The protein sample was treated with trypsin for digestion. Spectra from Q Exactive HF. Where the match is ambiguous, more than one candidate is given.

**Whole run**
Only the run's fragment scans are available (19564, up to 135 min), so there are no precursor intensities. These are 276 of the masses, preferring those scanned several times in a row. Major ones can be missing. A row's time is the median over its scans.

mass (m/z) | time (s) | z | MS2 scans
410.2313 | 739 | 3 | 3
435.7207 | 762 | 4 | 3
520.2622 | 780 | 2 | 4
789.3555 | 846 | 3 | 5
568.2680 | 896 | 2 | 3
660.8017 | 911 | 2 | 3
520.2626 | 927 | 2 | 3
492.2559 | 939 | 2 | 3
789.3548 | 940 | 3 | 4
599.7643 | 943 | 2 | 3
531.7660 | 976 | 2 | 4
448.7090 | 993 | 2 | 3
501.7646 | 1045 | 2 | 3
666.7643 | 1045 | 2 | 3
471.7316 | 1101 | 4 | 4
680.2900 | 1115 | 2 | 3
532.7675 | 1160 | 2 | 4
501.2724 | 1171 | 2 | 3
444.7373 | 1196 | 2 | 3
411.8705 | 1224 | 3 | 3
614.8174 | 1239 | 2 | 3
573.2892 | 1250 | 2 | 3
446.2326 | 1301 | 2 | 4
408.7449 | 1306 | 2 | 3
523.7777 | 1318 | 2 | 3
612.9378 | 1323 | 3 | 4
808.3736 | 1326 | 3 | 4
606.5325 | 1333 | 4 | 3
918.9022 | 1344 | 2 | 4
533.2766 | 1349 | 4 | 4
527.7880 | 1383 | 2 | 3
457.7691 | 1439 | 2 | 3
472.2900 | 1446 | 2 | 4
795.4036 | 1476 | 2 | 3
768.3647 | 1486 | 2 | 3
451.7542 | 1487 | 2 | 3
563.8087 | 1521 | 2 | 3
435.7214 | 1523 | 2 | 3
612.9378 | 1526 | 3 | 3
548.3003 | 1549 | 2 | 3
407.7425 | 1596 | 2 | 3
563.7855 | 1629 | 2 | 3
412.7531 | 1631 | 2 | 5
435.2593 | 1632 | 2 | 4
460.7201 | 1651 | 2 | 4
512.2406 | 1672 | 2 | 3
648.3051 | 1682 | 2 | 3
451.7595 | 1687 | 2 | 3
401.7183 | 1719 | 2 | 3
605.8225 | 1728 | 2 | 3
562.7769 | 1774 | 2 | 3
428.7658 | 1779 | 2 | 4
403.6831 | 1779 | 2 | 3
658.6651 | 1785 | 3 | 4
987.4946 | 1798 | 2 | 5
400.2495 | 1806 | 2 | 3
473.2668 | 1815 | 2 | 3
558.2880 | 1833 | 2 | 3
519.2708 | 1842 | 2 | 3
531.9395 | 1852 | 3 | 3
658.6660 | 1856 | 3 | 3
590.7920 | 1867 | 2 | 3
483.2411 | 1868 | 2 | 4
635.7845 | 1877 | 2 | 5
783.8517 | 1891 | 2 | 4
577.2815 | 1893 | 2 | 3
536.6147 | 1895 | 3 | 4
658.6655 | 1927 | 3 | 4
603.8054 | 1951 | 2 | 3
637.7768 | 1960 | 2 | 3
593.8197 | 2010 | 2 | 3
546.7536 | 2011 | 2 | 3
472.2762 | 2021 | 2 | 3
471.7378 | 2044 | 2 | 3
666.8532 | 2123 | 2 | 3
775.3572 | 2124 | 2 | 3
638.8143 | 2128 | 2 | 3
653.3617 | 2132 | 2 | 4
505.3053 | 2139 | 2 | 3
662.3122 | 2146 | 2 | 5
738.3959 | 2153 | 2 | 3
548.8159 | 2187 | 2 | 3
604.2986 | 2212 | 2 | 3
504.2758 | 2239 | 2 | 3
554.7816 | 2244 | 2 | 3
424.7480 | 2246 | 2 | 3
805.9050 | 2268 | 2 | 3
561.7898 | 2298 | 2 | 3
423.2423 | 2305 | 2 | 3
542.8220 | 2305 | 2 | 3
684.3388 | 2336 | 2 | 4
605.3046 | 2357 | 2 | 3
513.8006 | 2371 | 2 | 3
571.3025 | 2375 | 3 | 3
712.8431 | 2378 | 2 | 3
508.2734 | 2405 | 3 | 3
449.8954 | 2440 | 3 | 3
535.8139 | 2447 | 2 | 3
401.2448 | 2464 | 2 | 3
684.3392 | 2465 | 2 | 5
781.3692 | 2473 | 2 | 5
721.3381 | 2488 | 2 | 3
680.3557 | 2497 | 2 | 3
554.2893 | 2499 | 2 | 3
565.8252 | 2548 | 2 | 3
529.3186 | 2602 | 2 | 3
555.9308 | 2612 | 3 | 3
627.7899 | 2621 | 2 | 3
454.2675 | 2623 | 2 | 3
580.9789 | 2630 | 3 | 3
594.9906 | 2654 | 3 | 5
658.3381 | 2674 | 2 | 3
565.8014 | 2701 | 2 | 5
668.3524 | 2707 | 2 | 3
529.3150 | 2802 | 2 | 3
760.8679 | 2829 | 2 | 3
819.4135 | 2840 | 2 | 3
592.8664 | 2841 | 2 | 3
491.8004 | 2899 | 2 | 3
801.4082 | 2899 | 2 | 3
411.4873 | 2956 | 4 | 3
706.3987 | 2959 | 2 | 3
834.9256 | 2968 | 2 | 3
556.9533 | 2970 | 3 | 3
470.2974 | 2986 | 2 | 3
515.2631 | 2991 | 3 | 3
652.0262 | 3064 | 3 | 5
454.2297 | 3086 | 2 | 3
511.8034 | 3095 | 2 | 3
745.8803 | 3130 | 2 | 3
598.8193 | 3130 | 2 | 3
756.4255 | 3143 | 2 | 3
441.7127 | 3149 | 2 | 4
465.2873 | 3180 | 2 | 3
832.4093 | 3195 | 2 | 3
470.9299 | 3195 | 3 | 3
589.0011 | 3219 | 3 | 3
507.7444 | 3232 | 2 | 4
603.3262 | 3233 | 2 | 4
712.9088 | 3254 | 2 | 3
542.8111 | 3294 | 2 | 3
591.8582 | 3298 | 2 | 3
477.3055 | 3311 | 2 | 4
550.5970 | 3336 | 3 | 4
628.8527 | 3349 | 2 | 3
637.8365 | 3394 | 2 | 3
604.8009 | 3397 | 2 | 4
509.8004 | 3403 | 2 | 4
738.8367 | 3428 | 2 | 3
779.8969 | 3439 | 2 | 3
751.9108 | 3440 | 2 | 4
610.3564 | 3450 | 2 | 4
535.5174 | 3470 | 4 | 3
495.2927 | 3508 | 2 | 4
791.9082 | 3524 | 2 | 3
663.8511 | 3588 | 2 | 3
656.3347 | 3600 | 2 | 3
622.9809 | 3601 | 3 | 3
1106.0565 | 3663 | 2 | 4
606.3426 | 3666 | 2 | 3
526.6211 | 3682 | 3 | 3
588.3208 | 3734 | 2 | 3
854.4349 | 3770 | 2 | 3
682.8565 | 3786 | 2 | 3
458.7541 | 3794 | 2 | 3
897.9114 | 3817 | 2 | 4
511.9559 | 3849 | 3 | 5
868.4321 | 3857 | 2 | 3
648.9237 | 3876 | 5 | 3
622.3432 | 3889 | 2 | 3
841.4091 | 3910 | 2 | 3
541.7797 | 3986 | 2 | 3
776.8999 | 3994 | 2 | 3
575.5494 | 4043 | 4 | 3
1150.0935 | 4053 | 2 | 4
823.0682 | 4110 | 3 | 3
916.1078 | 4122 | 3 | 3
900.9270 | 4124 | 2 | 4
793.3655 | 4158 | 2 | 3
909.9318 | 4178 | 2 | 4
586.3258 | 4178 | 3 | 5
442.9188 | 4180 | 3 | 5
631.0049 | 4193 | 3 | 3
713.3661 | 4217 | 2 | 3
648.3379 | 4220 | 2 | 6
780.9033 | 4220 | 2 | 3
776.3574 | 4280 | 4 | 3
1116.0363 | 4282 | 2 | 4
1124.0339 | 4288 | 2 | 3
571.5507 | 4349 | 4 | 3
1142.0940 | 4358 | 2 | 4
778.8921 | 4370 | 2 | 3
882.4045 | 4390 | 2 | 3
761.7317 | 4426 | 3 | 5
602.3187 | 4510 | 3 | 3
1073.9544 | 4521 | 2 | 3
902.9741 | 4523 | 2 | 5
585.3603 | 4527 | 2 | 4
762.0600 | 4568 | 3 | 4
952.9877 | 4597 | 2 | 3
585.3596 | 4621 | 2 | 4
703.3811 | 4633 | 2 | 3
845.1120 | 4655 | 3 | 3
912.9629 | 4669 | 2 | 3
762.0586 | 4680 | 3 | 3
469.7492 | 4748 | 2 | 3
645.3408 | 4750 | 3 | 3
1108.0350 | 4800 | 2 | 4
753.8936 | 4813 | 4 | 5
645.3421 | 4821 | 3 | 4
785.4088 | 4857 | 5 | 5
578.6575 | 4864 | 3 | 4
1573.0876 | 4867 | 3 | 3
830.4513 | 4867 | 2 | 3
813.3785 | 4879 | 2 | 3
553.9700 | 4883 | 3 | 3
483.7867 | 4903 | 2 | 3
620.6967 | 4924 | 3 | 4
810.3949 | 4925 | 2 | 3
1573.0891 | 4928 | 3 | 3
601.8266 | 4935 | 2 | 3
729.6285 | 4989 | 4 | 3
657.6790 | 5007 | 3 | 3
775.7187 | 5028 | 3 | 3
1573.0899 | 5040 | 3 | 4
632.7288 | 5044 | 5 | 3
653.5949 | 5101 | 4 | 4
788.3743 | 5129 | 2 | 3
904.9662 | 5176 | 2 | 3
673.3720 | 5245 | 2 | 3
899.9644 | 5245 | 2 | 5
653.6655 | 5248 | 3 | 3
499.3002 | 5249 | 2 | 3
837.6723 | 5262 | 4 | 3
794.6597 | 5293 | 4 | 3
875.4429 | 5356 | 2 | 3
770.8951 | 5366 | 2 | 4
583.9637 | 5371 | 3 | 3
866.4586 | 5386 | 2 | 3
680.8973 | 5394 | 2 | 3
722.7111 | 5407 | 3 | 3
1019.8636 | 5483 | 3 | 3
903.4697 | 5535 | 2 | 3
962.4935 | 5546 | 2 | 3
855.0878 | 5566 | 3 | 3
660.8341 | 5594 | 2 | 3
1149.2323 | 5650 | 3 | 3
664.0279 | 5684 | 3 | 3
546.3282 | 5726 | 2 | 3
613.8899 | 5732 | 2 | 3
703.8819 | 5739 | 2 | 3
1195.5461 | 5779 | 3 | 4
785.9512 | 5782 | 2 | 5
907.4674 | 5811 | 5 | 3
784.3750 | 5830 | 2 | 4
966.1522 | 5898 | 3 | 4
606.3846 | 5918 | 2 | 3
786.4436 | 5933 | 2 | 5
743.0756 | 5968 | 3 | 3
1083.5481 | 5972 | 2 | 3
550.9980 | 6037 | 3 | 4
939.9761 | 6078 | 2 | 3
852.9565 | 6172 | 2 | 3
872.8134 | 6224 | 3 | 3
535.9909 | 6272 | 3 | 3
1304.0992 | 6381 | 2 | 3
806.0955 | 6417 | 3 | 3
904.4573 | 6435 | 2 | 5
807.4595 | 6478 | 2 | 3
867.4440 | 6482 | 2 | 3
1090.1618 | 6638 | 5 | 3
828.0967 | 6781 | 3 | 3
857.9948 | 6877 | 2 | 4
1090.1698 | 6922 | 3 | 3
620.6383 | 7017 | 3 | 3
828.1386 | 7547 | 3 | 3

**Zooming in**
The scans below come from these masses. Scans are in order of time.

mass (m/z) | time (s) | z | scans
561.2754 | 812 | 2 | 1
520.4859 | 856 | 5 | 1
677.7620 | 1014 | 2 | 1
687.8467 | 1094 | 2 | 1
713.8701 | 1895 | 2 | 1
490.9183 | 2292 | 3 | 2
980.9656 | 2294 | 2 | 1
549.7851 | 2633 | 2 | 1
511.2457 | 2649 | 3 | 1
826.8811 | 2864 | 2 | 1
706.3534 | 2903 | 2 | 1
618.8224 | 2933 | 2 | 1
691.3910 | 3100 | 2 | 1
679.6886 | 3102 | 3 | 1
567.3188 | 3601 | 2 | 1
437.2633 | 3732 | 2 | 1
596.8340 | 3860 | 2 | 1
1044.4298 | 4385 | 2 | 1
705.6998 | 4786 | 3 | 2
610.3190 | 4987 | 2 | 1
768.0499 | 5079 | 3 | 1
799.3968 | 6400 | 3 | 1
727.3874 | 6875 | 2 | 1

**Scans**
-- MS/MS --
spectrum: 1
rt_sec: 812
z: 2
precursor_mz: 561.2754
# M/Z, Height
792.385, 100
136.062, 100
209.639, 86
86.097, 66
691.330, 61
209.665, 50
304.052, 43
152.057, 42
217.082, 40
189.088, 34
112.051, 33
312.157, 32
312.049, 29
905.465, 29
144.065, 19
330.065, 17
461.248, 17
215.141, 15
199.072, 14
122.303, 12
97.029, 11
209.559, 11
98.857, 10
Assignment: DTLTETQSAR
How sure: good, 90%
Fragment ions:
- 461.248: y4+
- 691.330: y6+
- 792.385: y7+
- 905.465: y8+
- 217.082: b2+
- 199.072: b2-H2O+
- 312.157: b3-H2O+
- 189.088: a2+
- 215.141: int(TL)
- 86.097: Imm-L/I

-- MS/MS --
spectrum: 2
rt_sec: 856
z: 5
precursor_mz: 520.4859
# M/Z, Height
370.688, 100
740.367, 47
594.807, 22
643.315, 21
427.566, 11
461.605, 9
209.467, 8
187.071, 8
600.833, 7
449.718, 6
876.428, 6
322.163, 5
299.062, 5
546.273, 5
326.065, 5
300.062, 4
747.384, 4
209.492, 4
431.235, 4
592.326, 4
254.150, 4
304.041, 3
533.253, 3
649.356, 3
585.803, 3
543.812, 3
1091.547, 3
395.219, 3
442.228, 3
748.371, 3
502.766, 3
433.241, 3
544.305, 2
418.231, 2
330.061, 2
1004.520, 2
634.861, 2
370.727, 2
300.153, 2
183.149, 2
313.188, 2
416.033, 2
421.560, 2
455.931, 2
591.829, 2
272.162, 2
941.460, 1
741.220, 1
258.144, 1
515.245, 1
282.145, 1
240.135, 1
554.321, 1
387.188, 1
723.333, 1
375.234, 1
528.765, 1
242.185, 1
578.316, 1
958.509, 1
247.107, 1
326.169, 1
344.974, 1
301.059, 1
Assignment: VPEM[Oxidation]AVPDVHLPEVQLPKVSEIR
How sure: tentative, 60%
Fragment ions:
- 326.169: b3+
- 643.315: b6+
- 740.367: b7+
- 546.273: b10++

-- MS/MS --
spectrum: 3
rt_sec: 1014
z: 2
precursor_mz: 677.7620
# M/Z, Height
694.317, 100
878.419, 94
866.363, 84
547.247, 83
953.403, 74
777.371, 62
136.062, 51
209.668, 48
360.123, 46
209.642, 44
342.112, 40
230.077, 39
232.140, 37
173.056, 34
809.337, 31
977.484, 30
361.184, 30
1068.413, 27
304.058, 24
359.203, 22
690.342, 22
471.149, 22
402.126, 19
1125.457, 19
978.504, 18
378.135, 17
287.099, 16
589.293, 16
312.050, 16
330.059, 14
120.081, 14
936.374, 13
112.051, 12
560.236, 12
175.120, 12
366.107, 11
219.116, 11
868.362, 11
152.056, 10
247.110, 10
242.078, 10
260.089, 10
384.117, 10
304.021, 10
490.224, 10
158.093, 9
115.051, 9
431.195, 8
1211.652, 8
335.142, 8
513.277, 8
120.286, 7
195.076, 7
Assignment: DGGGDSGDFGEEGR
How sure: firm, 99%
Fragment ions:
- 175.120: y1+
- 232.140: y2+
- 361.184: y3+
- 490.224: y4+
- 547.247: y5+
- 694.317: y6+
- 809.337: y7+
- 866.363: y8+
- 953.403: y9+
- 1068.413: y10+
- 1125.457: y11+
- 173.056: b2+
- 230.077: b3+
- 287.099: b4+
- 402.126: b5+
- 158.093: y1-NH3+
- 936.374: y9-NH3+
- 384.117: b5-H2O+
- 471.149: b6-H2O+
- 115.051: int(GG)
- 242.078: int(GDS-H2O)
- 260.089: int(GDS)
- 120.081: Imm-F

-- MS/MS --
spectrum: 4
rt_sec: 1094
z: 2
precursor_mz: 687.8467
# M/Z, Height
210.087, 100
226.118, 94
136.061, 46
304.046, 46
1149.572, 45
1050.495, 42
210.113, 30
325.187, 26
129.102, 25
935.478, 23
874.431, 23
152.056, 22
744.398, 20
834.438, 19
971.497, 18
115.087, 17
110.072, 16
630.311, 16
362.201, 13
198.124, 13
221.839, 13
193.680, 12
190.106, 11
Assignment: PQVDTSNLSASQK
How sure: good, 90%
Fragment ions:
- 362.201: y3+
- 834.438: y8+
- 935.478: y9+
- 1050.495: y10+
- 1149.572: y11+
- 226.118: b2+
- 325.187: b3+
- 129.102: y1-H2O+
- 630.311: y12-H2O++
- 198.124: a2+

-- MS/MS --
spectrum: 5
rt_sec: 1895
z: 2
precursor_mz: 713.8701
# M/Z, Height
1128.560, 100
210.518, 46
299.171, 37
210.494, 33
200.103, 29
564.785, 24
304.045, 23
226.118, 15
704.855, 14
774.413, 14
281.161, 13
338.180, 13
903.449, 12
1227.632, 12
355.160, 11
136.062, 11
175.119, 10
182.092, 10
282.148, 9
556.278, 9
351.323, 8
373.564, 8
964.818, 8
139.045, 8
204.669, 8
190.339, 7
Assignment: QAVPQESVADLNR
How sure: good, 90%
Fragment ions:
- 175.119: y1+
- 774.413: y7+
- 903.449: y8+
- 1128.560: y10+
- 564.785: y10++
- 1227.632: y11+
- 200.103: b2+
- 299.171: b3+
- 556.278: y10-NH3++
- 182.092: b2-H2O+
- 281.161: b3-H2O+
- 704.855: precursor-H2O++
- 226.118: int(PQ)
- 355.160: int(PQE)

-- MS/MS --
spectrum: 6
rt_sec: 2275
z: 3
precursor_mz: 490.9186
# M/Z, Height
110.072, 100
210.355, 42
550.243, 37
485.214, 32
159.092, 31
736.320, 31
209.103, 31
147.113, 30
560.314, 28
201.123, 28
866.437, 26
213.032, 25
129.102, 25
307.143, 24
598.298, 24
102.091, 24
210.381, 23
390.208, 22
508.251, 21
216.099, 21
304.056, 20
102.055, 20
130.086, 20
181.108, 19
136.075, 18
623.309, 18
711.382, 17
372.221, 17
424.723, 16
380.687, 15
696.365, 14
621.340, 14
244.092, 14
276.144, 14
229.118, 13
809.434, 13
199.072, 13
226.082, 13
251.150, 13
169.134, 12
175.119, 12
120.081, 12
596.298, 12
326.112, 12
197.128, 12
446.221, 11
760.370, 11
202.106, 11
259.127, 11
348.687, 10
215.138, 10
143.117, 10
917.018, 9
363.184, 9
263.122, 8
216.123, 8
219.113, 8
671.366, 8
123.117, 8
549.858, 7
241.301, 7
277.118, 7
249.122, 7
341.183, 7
Assignment: HAFEIIHLM[Oxidation]TDK
How sure: firm, 99%
Fragment ions:
- 147.113: y1+
- 363.184: y3+
- 623.309: y5+
- 760.370: y6+
- 380.687: y6++
- 209.103: b2+
- 485.214: b4+
- 598.298: b5+
- 711.382: b6+
- 424.723: b7++
- 129.102: y1-H2O+
- 130.086: y1-NH3+
- 446.221: y4-CH4SO+
- 696.365: y6-CH4SO+
- 348.687: y6-CH4SO++
- 596.298: b10-H2O++
- 181.108: a2+
- 102.055: Imm-E
- 110.072: Imm-H
- 120.081: Imm-F

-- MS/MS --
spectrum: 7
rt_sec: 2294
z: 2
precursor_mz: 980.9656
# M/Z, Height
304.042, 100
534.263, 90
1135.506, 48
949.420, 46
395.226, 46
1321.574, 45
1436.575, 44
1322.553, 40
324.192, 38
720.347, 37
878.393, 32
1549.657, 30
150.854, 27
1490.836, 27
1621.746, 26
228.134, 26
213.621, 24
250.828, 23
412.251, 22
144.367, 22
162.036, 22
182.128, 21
Assignment: QVLALDGEGEAGTADGAGSSR
How sure: good, 90%
Fragment ions:
- 534.263: y6+
- 878.393: y10+
- 949.420: y11+
- 1135.506: y13+
- 1321.574: y15+
- 1436.575: y16+
- 1549.657: y17+
- 228.134: b2+
- 412.251: b4+
- 324.192: b3-NH3+
- 395.226: b4-NH3+

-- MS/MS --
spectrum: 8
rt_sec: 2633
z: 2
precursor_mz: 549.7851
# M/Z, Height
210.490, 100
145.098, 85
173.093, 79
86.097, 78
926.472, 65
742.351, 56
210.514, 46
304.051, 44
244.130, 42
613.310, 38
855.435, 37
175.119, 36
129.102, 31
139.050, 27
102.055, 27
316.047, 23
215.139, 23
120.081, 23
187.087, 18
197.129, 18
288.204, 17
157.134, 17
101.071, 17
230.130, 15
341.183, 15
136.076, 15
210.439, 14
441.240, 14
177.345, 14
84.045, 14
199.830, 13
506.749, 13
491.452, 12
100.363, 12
Assignment: TAALEQFYR
How sure: firm, 99%
Fragment ions:
- 175.119: y1+
- 613.310: y4+
- 742.351: y5+
- 855.435: y6+
- 926.472: y7+
- 173.093: b2+
- 244.130: b3+
- 145.098: a2+
- 84.045: Imm-E-H2O
- 86.097: Imm-L/I
- 101.071: Imm-Q
- 102.055: Imm-E
- 120.081: Imm-F
- 136.076: Imm-Y

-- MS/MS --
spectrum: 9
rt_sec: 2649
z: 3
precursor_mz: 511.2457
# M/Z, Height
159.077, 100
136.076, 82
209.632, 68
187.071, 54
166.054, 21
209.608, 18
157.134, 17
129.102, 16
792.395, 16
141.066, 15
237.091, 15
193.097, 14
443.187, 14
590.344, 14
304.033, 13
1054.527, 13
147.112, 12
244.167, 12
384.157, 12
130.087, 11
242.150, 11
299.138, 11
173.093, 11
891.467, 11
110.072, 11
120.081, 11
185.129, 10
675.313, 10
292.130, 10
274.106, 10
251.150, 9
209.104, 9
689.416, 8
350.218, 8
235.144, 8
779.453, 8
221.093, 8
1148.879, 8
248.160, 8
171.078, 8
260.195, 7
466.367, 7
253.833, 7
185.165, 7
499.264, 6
Assignment: DAAGYYVVHIHATD
How sure: good, 90%
Fragment ions:
- 443.187: y4+
- 792.395: y7+
- 891.467: y8+
- 1054.527: y9+
- 187.071: b2+
- 675.313: y6-H2O+
- 159.077: a2+
- 173.093: int(AT)
- 193.097: int(GY-CO)
- 209.104: int(HA)
- 221.093: int(GY)
- 251.150: int(HI)
- 292.130: int(AGY)
- 350.218: int(VHI)
- 384.157: int(GYY)
- 499.264: int(YVVH)
- 110.072: Imm-H
- 136.076: Imm-Y

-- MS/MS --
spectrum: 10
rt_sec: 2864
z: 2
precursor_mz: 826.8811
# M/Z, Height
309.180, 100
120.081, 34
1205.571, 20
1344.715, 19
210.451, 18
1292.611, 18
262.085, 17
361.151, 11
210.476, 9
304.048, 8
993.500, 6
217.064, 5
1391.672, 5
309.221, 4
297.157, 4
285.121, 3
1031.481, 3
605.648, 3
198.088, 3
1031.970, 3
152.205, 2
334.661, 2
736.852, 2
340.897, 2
Assignment: M[Oxidation]NVSPDVNYEELAR
How sure: good, 90%
Fragment ions:
- 993.500: y8+
- 1205.571: y10+
- 1292.611: y11+
- 1391.672: y12+
- 262.085: b2+
- 361.151: b3+
- 198.088: b2-CH4SO+
- 297.157: b3-CH4SO+

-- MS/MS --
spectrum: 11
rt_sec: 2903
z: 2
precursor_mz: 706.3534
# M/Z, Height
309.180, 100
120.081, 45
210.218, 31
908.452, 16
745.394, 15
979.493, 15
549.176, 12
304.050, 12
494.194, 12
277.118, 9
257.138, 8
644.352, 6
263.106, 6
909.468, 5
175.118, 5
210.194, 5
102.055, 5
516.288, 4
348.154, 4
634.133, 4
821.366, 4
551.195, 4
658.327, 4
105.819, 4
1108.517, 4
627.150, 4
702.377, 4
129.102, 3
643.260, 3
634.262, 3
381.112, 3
Assignment: GVFEAYTQNNLR
How sure: firm, 99%
Fragment ions:
- 175.118: y1+
- 516.288: y4+
- 644.352: y5+
- 745.394: y6+
- 908.452: y7+
- 979.493: y8+
- 129.102: a2+
- 348.154: int(FEA)
- 102.055: Imm-E
- 120.081: Imm-F

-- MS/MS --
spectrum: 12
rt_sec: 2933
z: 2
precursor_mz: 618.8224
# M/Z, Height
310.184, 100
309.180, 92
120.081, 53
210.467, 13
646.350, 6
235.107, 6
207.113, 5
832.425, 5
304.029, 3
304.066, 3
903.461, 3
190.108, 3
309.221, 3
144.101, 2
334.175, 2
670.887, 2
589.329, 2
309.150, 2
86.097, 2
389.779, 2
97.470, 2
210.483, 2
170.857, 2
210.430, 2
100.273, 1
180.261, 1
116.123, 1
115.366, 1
Assignment: none found

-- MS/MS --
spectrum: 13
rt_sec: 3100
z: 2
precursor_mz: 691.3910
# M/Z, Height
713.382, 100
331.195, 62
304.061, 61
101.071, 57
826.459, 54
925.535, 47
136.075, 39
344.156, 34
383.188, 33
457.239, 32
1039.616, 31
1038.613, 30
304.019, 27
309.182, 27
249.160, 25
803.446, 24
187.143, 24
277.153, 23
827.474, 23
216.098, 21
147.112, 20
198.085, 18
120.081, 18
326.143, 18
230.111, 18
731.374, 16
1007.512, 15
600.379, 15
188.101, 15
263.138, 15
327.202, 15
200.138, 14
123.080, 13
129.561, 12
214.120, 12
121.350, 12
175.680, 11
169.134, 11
Assignment: NTQLVLPVADPSK
How sure: firm, 99%
Fragment ions:
- 147.112: y1+
- 331.195: y3+
- 713.382: y7+
- 826.459: y8+
- 925.535: y9+
- 1038.613: y10+
- 216.098: b2+
- 344.156: b3+
- 457.239: b4+
- 198.085: b2-H2O+
- 326.143: b3-H2O+
- 188.101: a2+
- 230.111: int(TQ)
- 383.188: int(PVAD)
- 101.071: Imm-Q
- 1039.616: y10+ 13C

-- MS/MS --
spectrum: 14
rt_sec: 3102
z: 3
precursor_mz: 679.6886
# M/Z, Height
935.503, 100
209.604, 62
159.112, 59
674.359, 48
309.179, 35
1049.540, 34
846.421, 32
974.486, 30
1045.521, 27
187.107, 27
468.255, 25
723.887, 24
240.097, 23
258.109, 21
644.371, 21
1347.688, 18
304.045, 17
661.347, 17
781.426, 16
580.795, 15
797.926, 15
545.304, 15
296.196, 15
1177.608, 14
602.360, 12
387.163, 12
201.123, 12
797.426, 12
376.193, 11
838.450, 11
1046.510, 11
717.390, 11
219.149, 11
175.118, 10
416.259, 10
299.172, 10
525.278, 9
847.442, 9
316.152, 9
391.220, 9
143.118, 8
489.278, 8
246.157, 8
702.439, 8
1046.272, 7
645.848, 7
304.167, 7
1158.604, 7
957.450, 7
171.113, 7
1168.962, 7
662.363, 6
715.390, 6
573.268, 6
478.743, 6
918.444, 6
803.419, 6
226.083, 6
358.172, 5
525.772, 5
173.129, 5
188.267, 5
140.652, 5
Assignment: SVEQFVGLQNPGHVEAVAR
How sure: firm, 99%
Fragment ions:
- 175.118: y1+
- 246.157: y2+
- 416.259: y4+
- 545.304: y5+
- 644.371: y6+
- 781.426: y7+
- 391.220: y7++
- 838.450: y8+
- 935.503: y9+
- 468.255: y9++
- 1049.540: y10+
- 525.278: y10++
- 1177.608: y11+
- 645.848: y12++
- 674.359: y13++
- 723.887: y14++
- 797.426: y15++
- 187.107: b2+
- 316.152: b3+
- 580.795: y11-NH3++
- 573.268: b5-H2O+
- 159.112: a2+
- 143.118: int(GL-CO)
- 171.113: int(GL)
- 240.097: int(EQ-H2O)
- 258.109: int(EQ)
- 299.172: int(GLQ)
- 304.167: int(FVG)
- 797.926: y15++ 13C
Likely co-fragmented peptide: LSLAQEDLISNR, charge 2, m/z 679.87; its peaks: b2+ 201.123, y3+ 376.193, y4+ 489.278, y5+ 602.360, y6+ 717.390, y8+ 974.486, y9+ 1045.521, y10+ 1158.604

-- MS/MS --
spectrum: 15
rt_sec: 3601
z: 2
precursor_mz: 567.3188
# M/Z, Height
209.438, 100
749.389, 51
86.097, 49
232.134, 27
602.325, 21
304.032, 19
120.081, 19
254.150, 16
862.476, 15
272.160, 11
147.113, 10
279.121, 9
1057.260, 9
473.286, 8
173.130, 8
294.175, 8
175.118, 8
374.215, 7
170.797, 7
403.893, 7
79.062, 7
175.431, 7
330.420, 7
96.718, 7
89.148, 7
Assignment: GTLLFEVAQR
How sure: firm, 99%
Fragment ions:
- 175.118: y1+
- 374.215: y3+
- 473.286: y4+
- 602.325: y5+
- 749.389: y6+
- 862.476: y7+
- 272.160: b3+
- 254.150: b3-H2O+
- 86.097: Imm-L/I
- 120.081: Imm-F

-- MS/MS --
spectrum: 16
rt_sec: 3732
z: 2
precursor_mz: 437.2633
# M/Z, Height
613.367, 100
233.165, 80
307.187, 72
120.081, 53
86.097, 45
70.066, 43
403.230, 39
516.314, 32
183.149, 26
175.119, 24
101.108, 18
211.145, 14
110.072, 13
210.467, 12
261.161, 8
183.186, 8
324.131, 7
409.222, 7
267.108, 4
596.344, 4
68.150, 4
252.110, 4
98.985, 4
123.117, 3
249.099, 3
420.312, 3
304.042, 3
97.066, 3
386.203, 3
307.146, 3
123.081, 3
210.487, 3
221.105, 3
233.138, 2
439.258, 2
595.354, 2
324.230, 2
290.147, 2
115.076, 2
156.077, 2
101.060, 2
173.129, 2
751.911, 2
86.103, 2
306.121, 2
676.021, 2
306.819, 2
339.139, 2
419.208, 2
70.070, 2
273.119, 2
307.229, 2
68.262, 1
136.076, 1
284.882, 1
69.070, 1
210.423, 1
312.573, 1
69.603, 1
Assignment: FIPLLDR
How sure: firm, 99%
Fragment ions:
- 175.119: y1+
- 290.147: y2+
- 403.230: y3+
- 516.314: y4+
- 613.367: y5+
- 307.187: y5++
- 261.161: b2+
- 273.119: y2-NH3+
- 386.203: y3-NH3+
- 595.354: y5-H2O+
- 596.344: y5-NH3+
- 233.165: a2+
- 183.149: int(IP-CO)
- 211.145: int(IP)
- 324.230: int(IPL)
- 439.258: int(PLLD)
- 70.066: Imm-P
- 86.097: Imm-L/I
- 120.081: Imm-F

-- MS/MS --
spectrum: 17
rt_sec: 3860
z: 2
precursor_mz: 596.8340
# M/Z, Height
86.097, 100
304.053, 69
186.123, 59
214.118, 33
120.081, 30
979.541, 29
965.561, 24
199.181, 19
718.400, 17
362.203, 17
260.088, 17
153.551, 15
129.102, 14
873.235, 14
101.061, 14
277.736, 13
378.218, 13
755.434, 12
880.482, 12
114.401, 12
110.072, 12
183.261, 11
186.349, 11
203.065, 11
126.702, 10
Assignment: NVVEYLISQK
How sure: good, 90%
Fragment ions:
- 362.203: y3+
- 880.482: y7+
- 979.541: y8+
- 214.118: b2+
- 129.102: y1-H2O+
- 186.123: a2+
- 86.097: Imm-L/I

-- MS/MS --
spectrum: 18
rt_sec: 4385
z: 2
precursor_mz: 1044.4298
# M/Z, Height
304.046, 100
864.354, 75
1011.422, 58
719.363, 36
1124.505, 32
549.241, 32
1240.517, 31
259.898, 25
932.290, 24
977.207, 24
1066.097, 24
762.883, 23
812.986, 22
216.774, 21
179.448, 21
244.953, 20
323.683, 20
Assignment: AAVDDDDFDLFGEESAEDK
How sure: tentative, 60%
Fragment ions:
- 549.241: y5+
- 864.354: y8+
- 1011.422: y9+
- 1124.505: y10+

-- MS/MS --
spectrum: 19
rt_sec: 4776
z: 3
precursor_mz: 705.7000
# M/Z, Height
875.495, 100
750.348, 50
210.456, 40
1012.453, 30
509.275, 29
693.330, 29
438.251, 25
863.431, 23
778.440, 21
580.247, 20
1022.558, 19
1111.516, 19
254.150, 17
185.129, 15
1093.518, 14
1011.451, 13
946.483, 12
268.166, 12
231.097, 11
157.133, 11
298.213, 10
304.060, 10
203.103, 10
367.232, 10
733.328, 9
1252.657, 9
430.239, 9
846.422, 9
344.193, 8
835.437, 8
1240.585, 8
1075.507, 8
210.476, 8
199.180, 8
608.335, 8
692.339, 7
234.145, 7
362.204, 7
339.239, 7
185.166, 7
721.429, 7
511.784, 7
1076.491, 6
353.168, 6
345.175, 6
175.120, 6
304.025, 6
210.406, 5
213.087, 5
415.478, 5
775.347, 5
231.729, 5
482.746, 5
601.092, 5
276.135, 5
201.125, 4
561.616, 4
Assignment: GHAENALGITEFPGLVFQSK
How sure: firm, 99%
Fragment ions:
- 234.145: y2+
- 362.204: y3+
- 509.275: y4+
- 608.335: y5+
- 721.429: y6+
- 778.440: y7+
- 875.495: y8+
- 438.251: y8++
- 1022.558: y9+
- 511.784: y9++
- 1252.657: y11+
- 580.247: b6+
- 693.330: b7+
- 750.348: b8+
- 863.431: b9+
- 482.746: b10++
- 1093.518: b11+
- 1240.585: b12+
- 344.193: y3-H2O+
- 345.175: y3-NH3+
- 733.328: b8-NH3+
- 846.422: b9-NH3+
- 946.483: b10-H2O+
- 1075.507: b11-H2O+
- 1076.491: b11-NH3+
- 835.437: a9+
- 157.133: int(AL-CO)
- 185.129: int(AL)
- 203.103: int(TE-CO)
- 213.087: int(TE-H2O)
- 231.097: int(TE)
- 268.166: int(PGL)
- 276.135: int(FQ)
- 367.232: int(PGLV)

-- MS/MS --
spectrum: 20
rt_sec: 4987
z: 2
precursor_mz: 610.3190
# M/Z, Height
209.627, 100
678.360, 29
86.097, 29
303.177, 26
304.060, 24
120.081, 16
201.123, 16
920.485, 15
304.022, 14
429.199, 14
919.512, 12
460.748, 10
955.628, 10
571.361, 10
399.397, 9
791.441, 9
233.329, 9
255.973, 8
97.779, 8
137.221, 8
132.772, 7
Assignment: DALEIFLDQR
How sure: good, 90%
Fragment ions:
- 303.177: y2+
- 678.360: y5+
- 791.441: y6+
- 920.485: y7+
- 460.748: y7++
- 429.199: b4+
- 86.097: Imm-L/I
- 120.081: Imm-F

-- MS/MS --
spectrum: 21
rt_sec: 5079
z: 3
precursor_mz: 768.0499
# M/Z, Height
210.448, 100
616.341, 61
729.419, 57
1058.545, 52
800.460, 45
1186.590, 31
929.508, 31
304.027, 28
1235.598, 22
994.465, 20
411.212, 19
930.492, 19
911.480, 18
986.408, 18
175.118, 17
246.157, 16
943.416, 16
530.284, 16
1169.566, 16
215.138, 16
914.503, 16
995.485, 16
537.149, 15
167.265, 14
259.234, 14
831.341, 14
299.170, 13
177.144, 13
Assignment: IEDGNNFGVGIQEEAIQELAR
How sure: good, 90%
Fragment ions:
- 175.118: y1+
- 246.157: y2+
- 616.341: y5+
- 729.419: y6+
- 800.460: y7+
- 929.508: y8+
- 1058.545: y9+
- 1186.590: y10+
- 911.480: y8-H2O+
- 1169.566: y10-NH3+
- 986.408: b10-NH3+
- 215.138: a2+
- 299.170: int(GIQ)

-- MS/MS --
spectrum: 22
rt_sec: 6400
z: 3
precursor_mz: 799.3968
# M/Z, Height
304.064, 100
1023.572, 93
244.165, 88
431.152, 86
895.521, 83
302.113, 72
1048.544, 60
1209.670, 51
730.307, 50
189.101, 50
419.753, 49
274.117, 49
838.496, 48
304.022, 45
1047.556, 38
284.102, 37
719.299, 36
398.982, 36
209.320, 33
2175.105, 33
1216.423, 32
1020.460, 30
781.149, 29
Assignment: DWEVEALESQWGAGPDGLVLPK
How sure: good, 90%
Fragment ions:
- 244.165: y2+
- 838.496: y8+
- 419.753: y8++
- 895.521: y9+
- 1023.572: y11+
- 1209.670: y12+
- 302.113: b2+
- 431.152: b3+
- 730.307: b6+
- 284.102: b2-H2O+
- 274.117: a2+

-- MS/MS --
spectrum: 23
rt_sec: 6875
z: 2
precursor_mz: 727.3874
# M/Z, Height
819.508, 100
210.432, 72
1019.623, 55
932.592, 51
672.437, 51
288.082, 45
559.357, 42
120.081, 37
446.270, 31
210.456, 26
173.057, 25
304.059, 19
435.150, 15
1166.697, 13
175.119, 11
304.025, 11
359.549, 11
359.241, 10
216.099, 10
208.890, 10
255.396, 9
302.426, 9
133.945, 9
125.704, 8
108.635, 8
Assignment: DGDFSLFLISLAR
How sure: firm, 99%
Fragment ions:
- 175.119: y1+
- 359.241: y3+
- 446.270: y4+
- 559.357: y5+
- 672.437: y6+
- 819.508: y7+
- 932.592: y8+
- 1019.623: y9+
- 1166.697: y10+
- 173.057: b2+
- 288.082: b3+
- 435.150: b4+
- 120.081: Imm-F

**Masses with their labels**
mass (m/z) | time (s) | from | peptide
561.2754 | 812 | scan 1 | DTLTETQSAR
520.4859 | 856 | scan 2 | VPEM[Oxidation]AVPDVHLPEVQLPKVSEIR (uncertain)
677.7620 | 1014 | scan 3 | DGGGDSGDFGEEGR
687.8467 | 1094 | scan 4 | PQVDTSNLSASQK
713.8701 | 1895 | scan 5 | QAVPQESVADLNR
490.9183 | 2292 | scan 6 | HAFEIIHLM[Oxidation]TDK
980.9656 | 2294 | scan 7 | QVLALDGEGEAGTADGAGSSR
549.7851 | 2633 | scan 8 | TAALEQFYR
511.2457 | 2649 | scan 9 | DAAGYYVVHIHATD
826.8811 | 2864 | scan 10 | M[Oxidation]NVSPDVNYEELAR
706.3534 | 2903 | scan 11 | GVFEAYTQNNLR
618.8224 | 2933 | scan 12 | unlabelled
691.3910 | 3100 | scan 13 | NTQLVLPVADPSK
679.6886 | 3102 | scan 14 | SVEQFVGLQNPGHVEAVAR
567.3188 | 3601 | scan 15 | GTLLFEVAQR
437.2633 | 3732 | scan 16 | FIPLLDR
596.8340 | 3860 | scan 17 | NVVEYLISQK
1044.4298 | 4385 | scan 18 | AAVDDDDFDLFGEESAEDK (uncertain)
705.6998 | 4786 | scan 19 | GHAENALGITEFPGLVFQSK
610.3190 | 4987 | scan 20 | DALEIFLDQR
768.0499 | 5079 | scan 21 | IEDGNNFGVGIQEEAIQELAR
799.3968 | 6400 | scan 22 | DWEVEALESQWGAGPDGLVLPK
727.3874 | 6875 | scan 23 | DGDFSLFLISLAR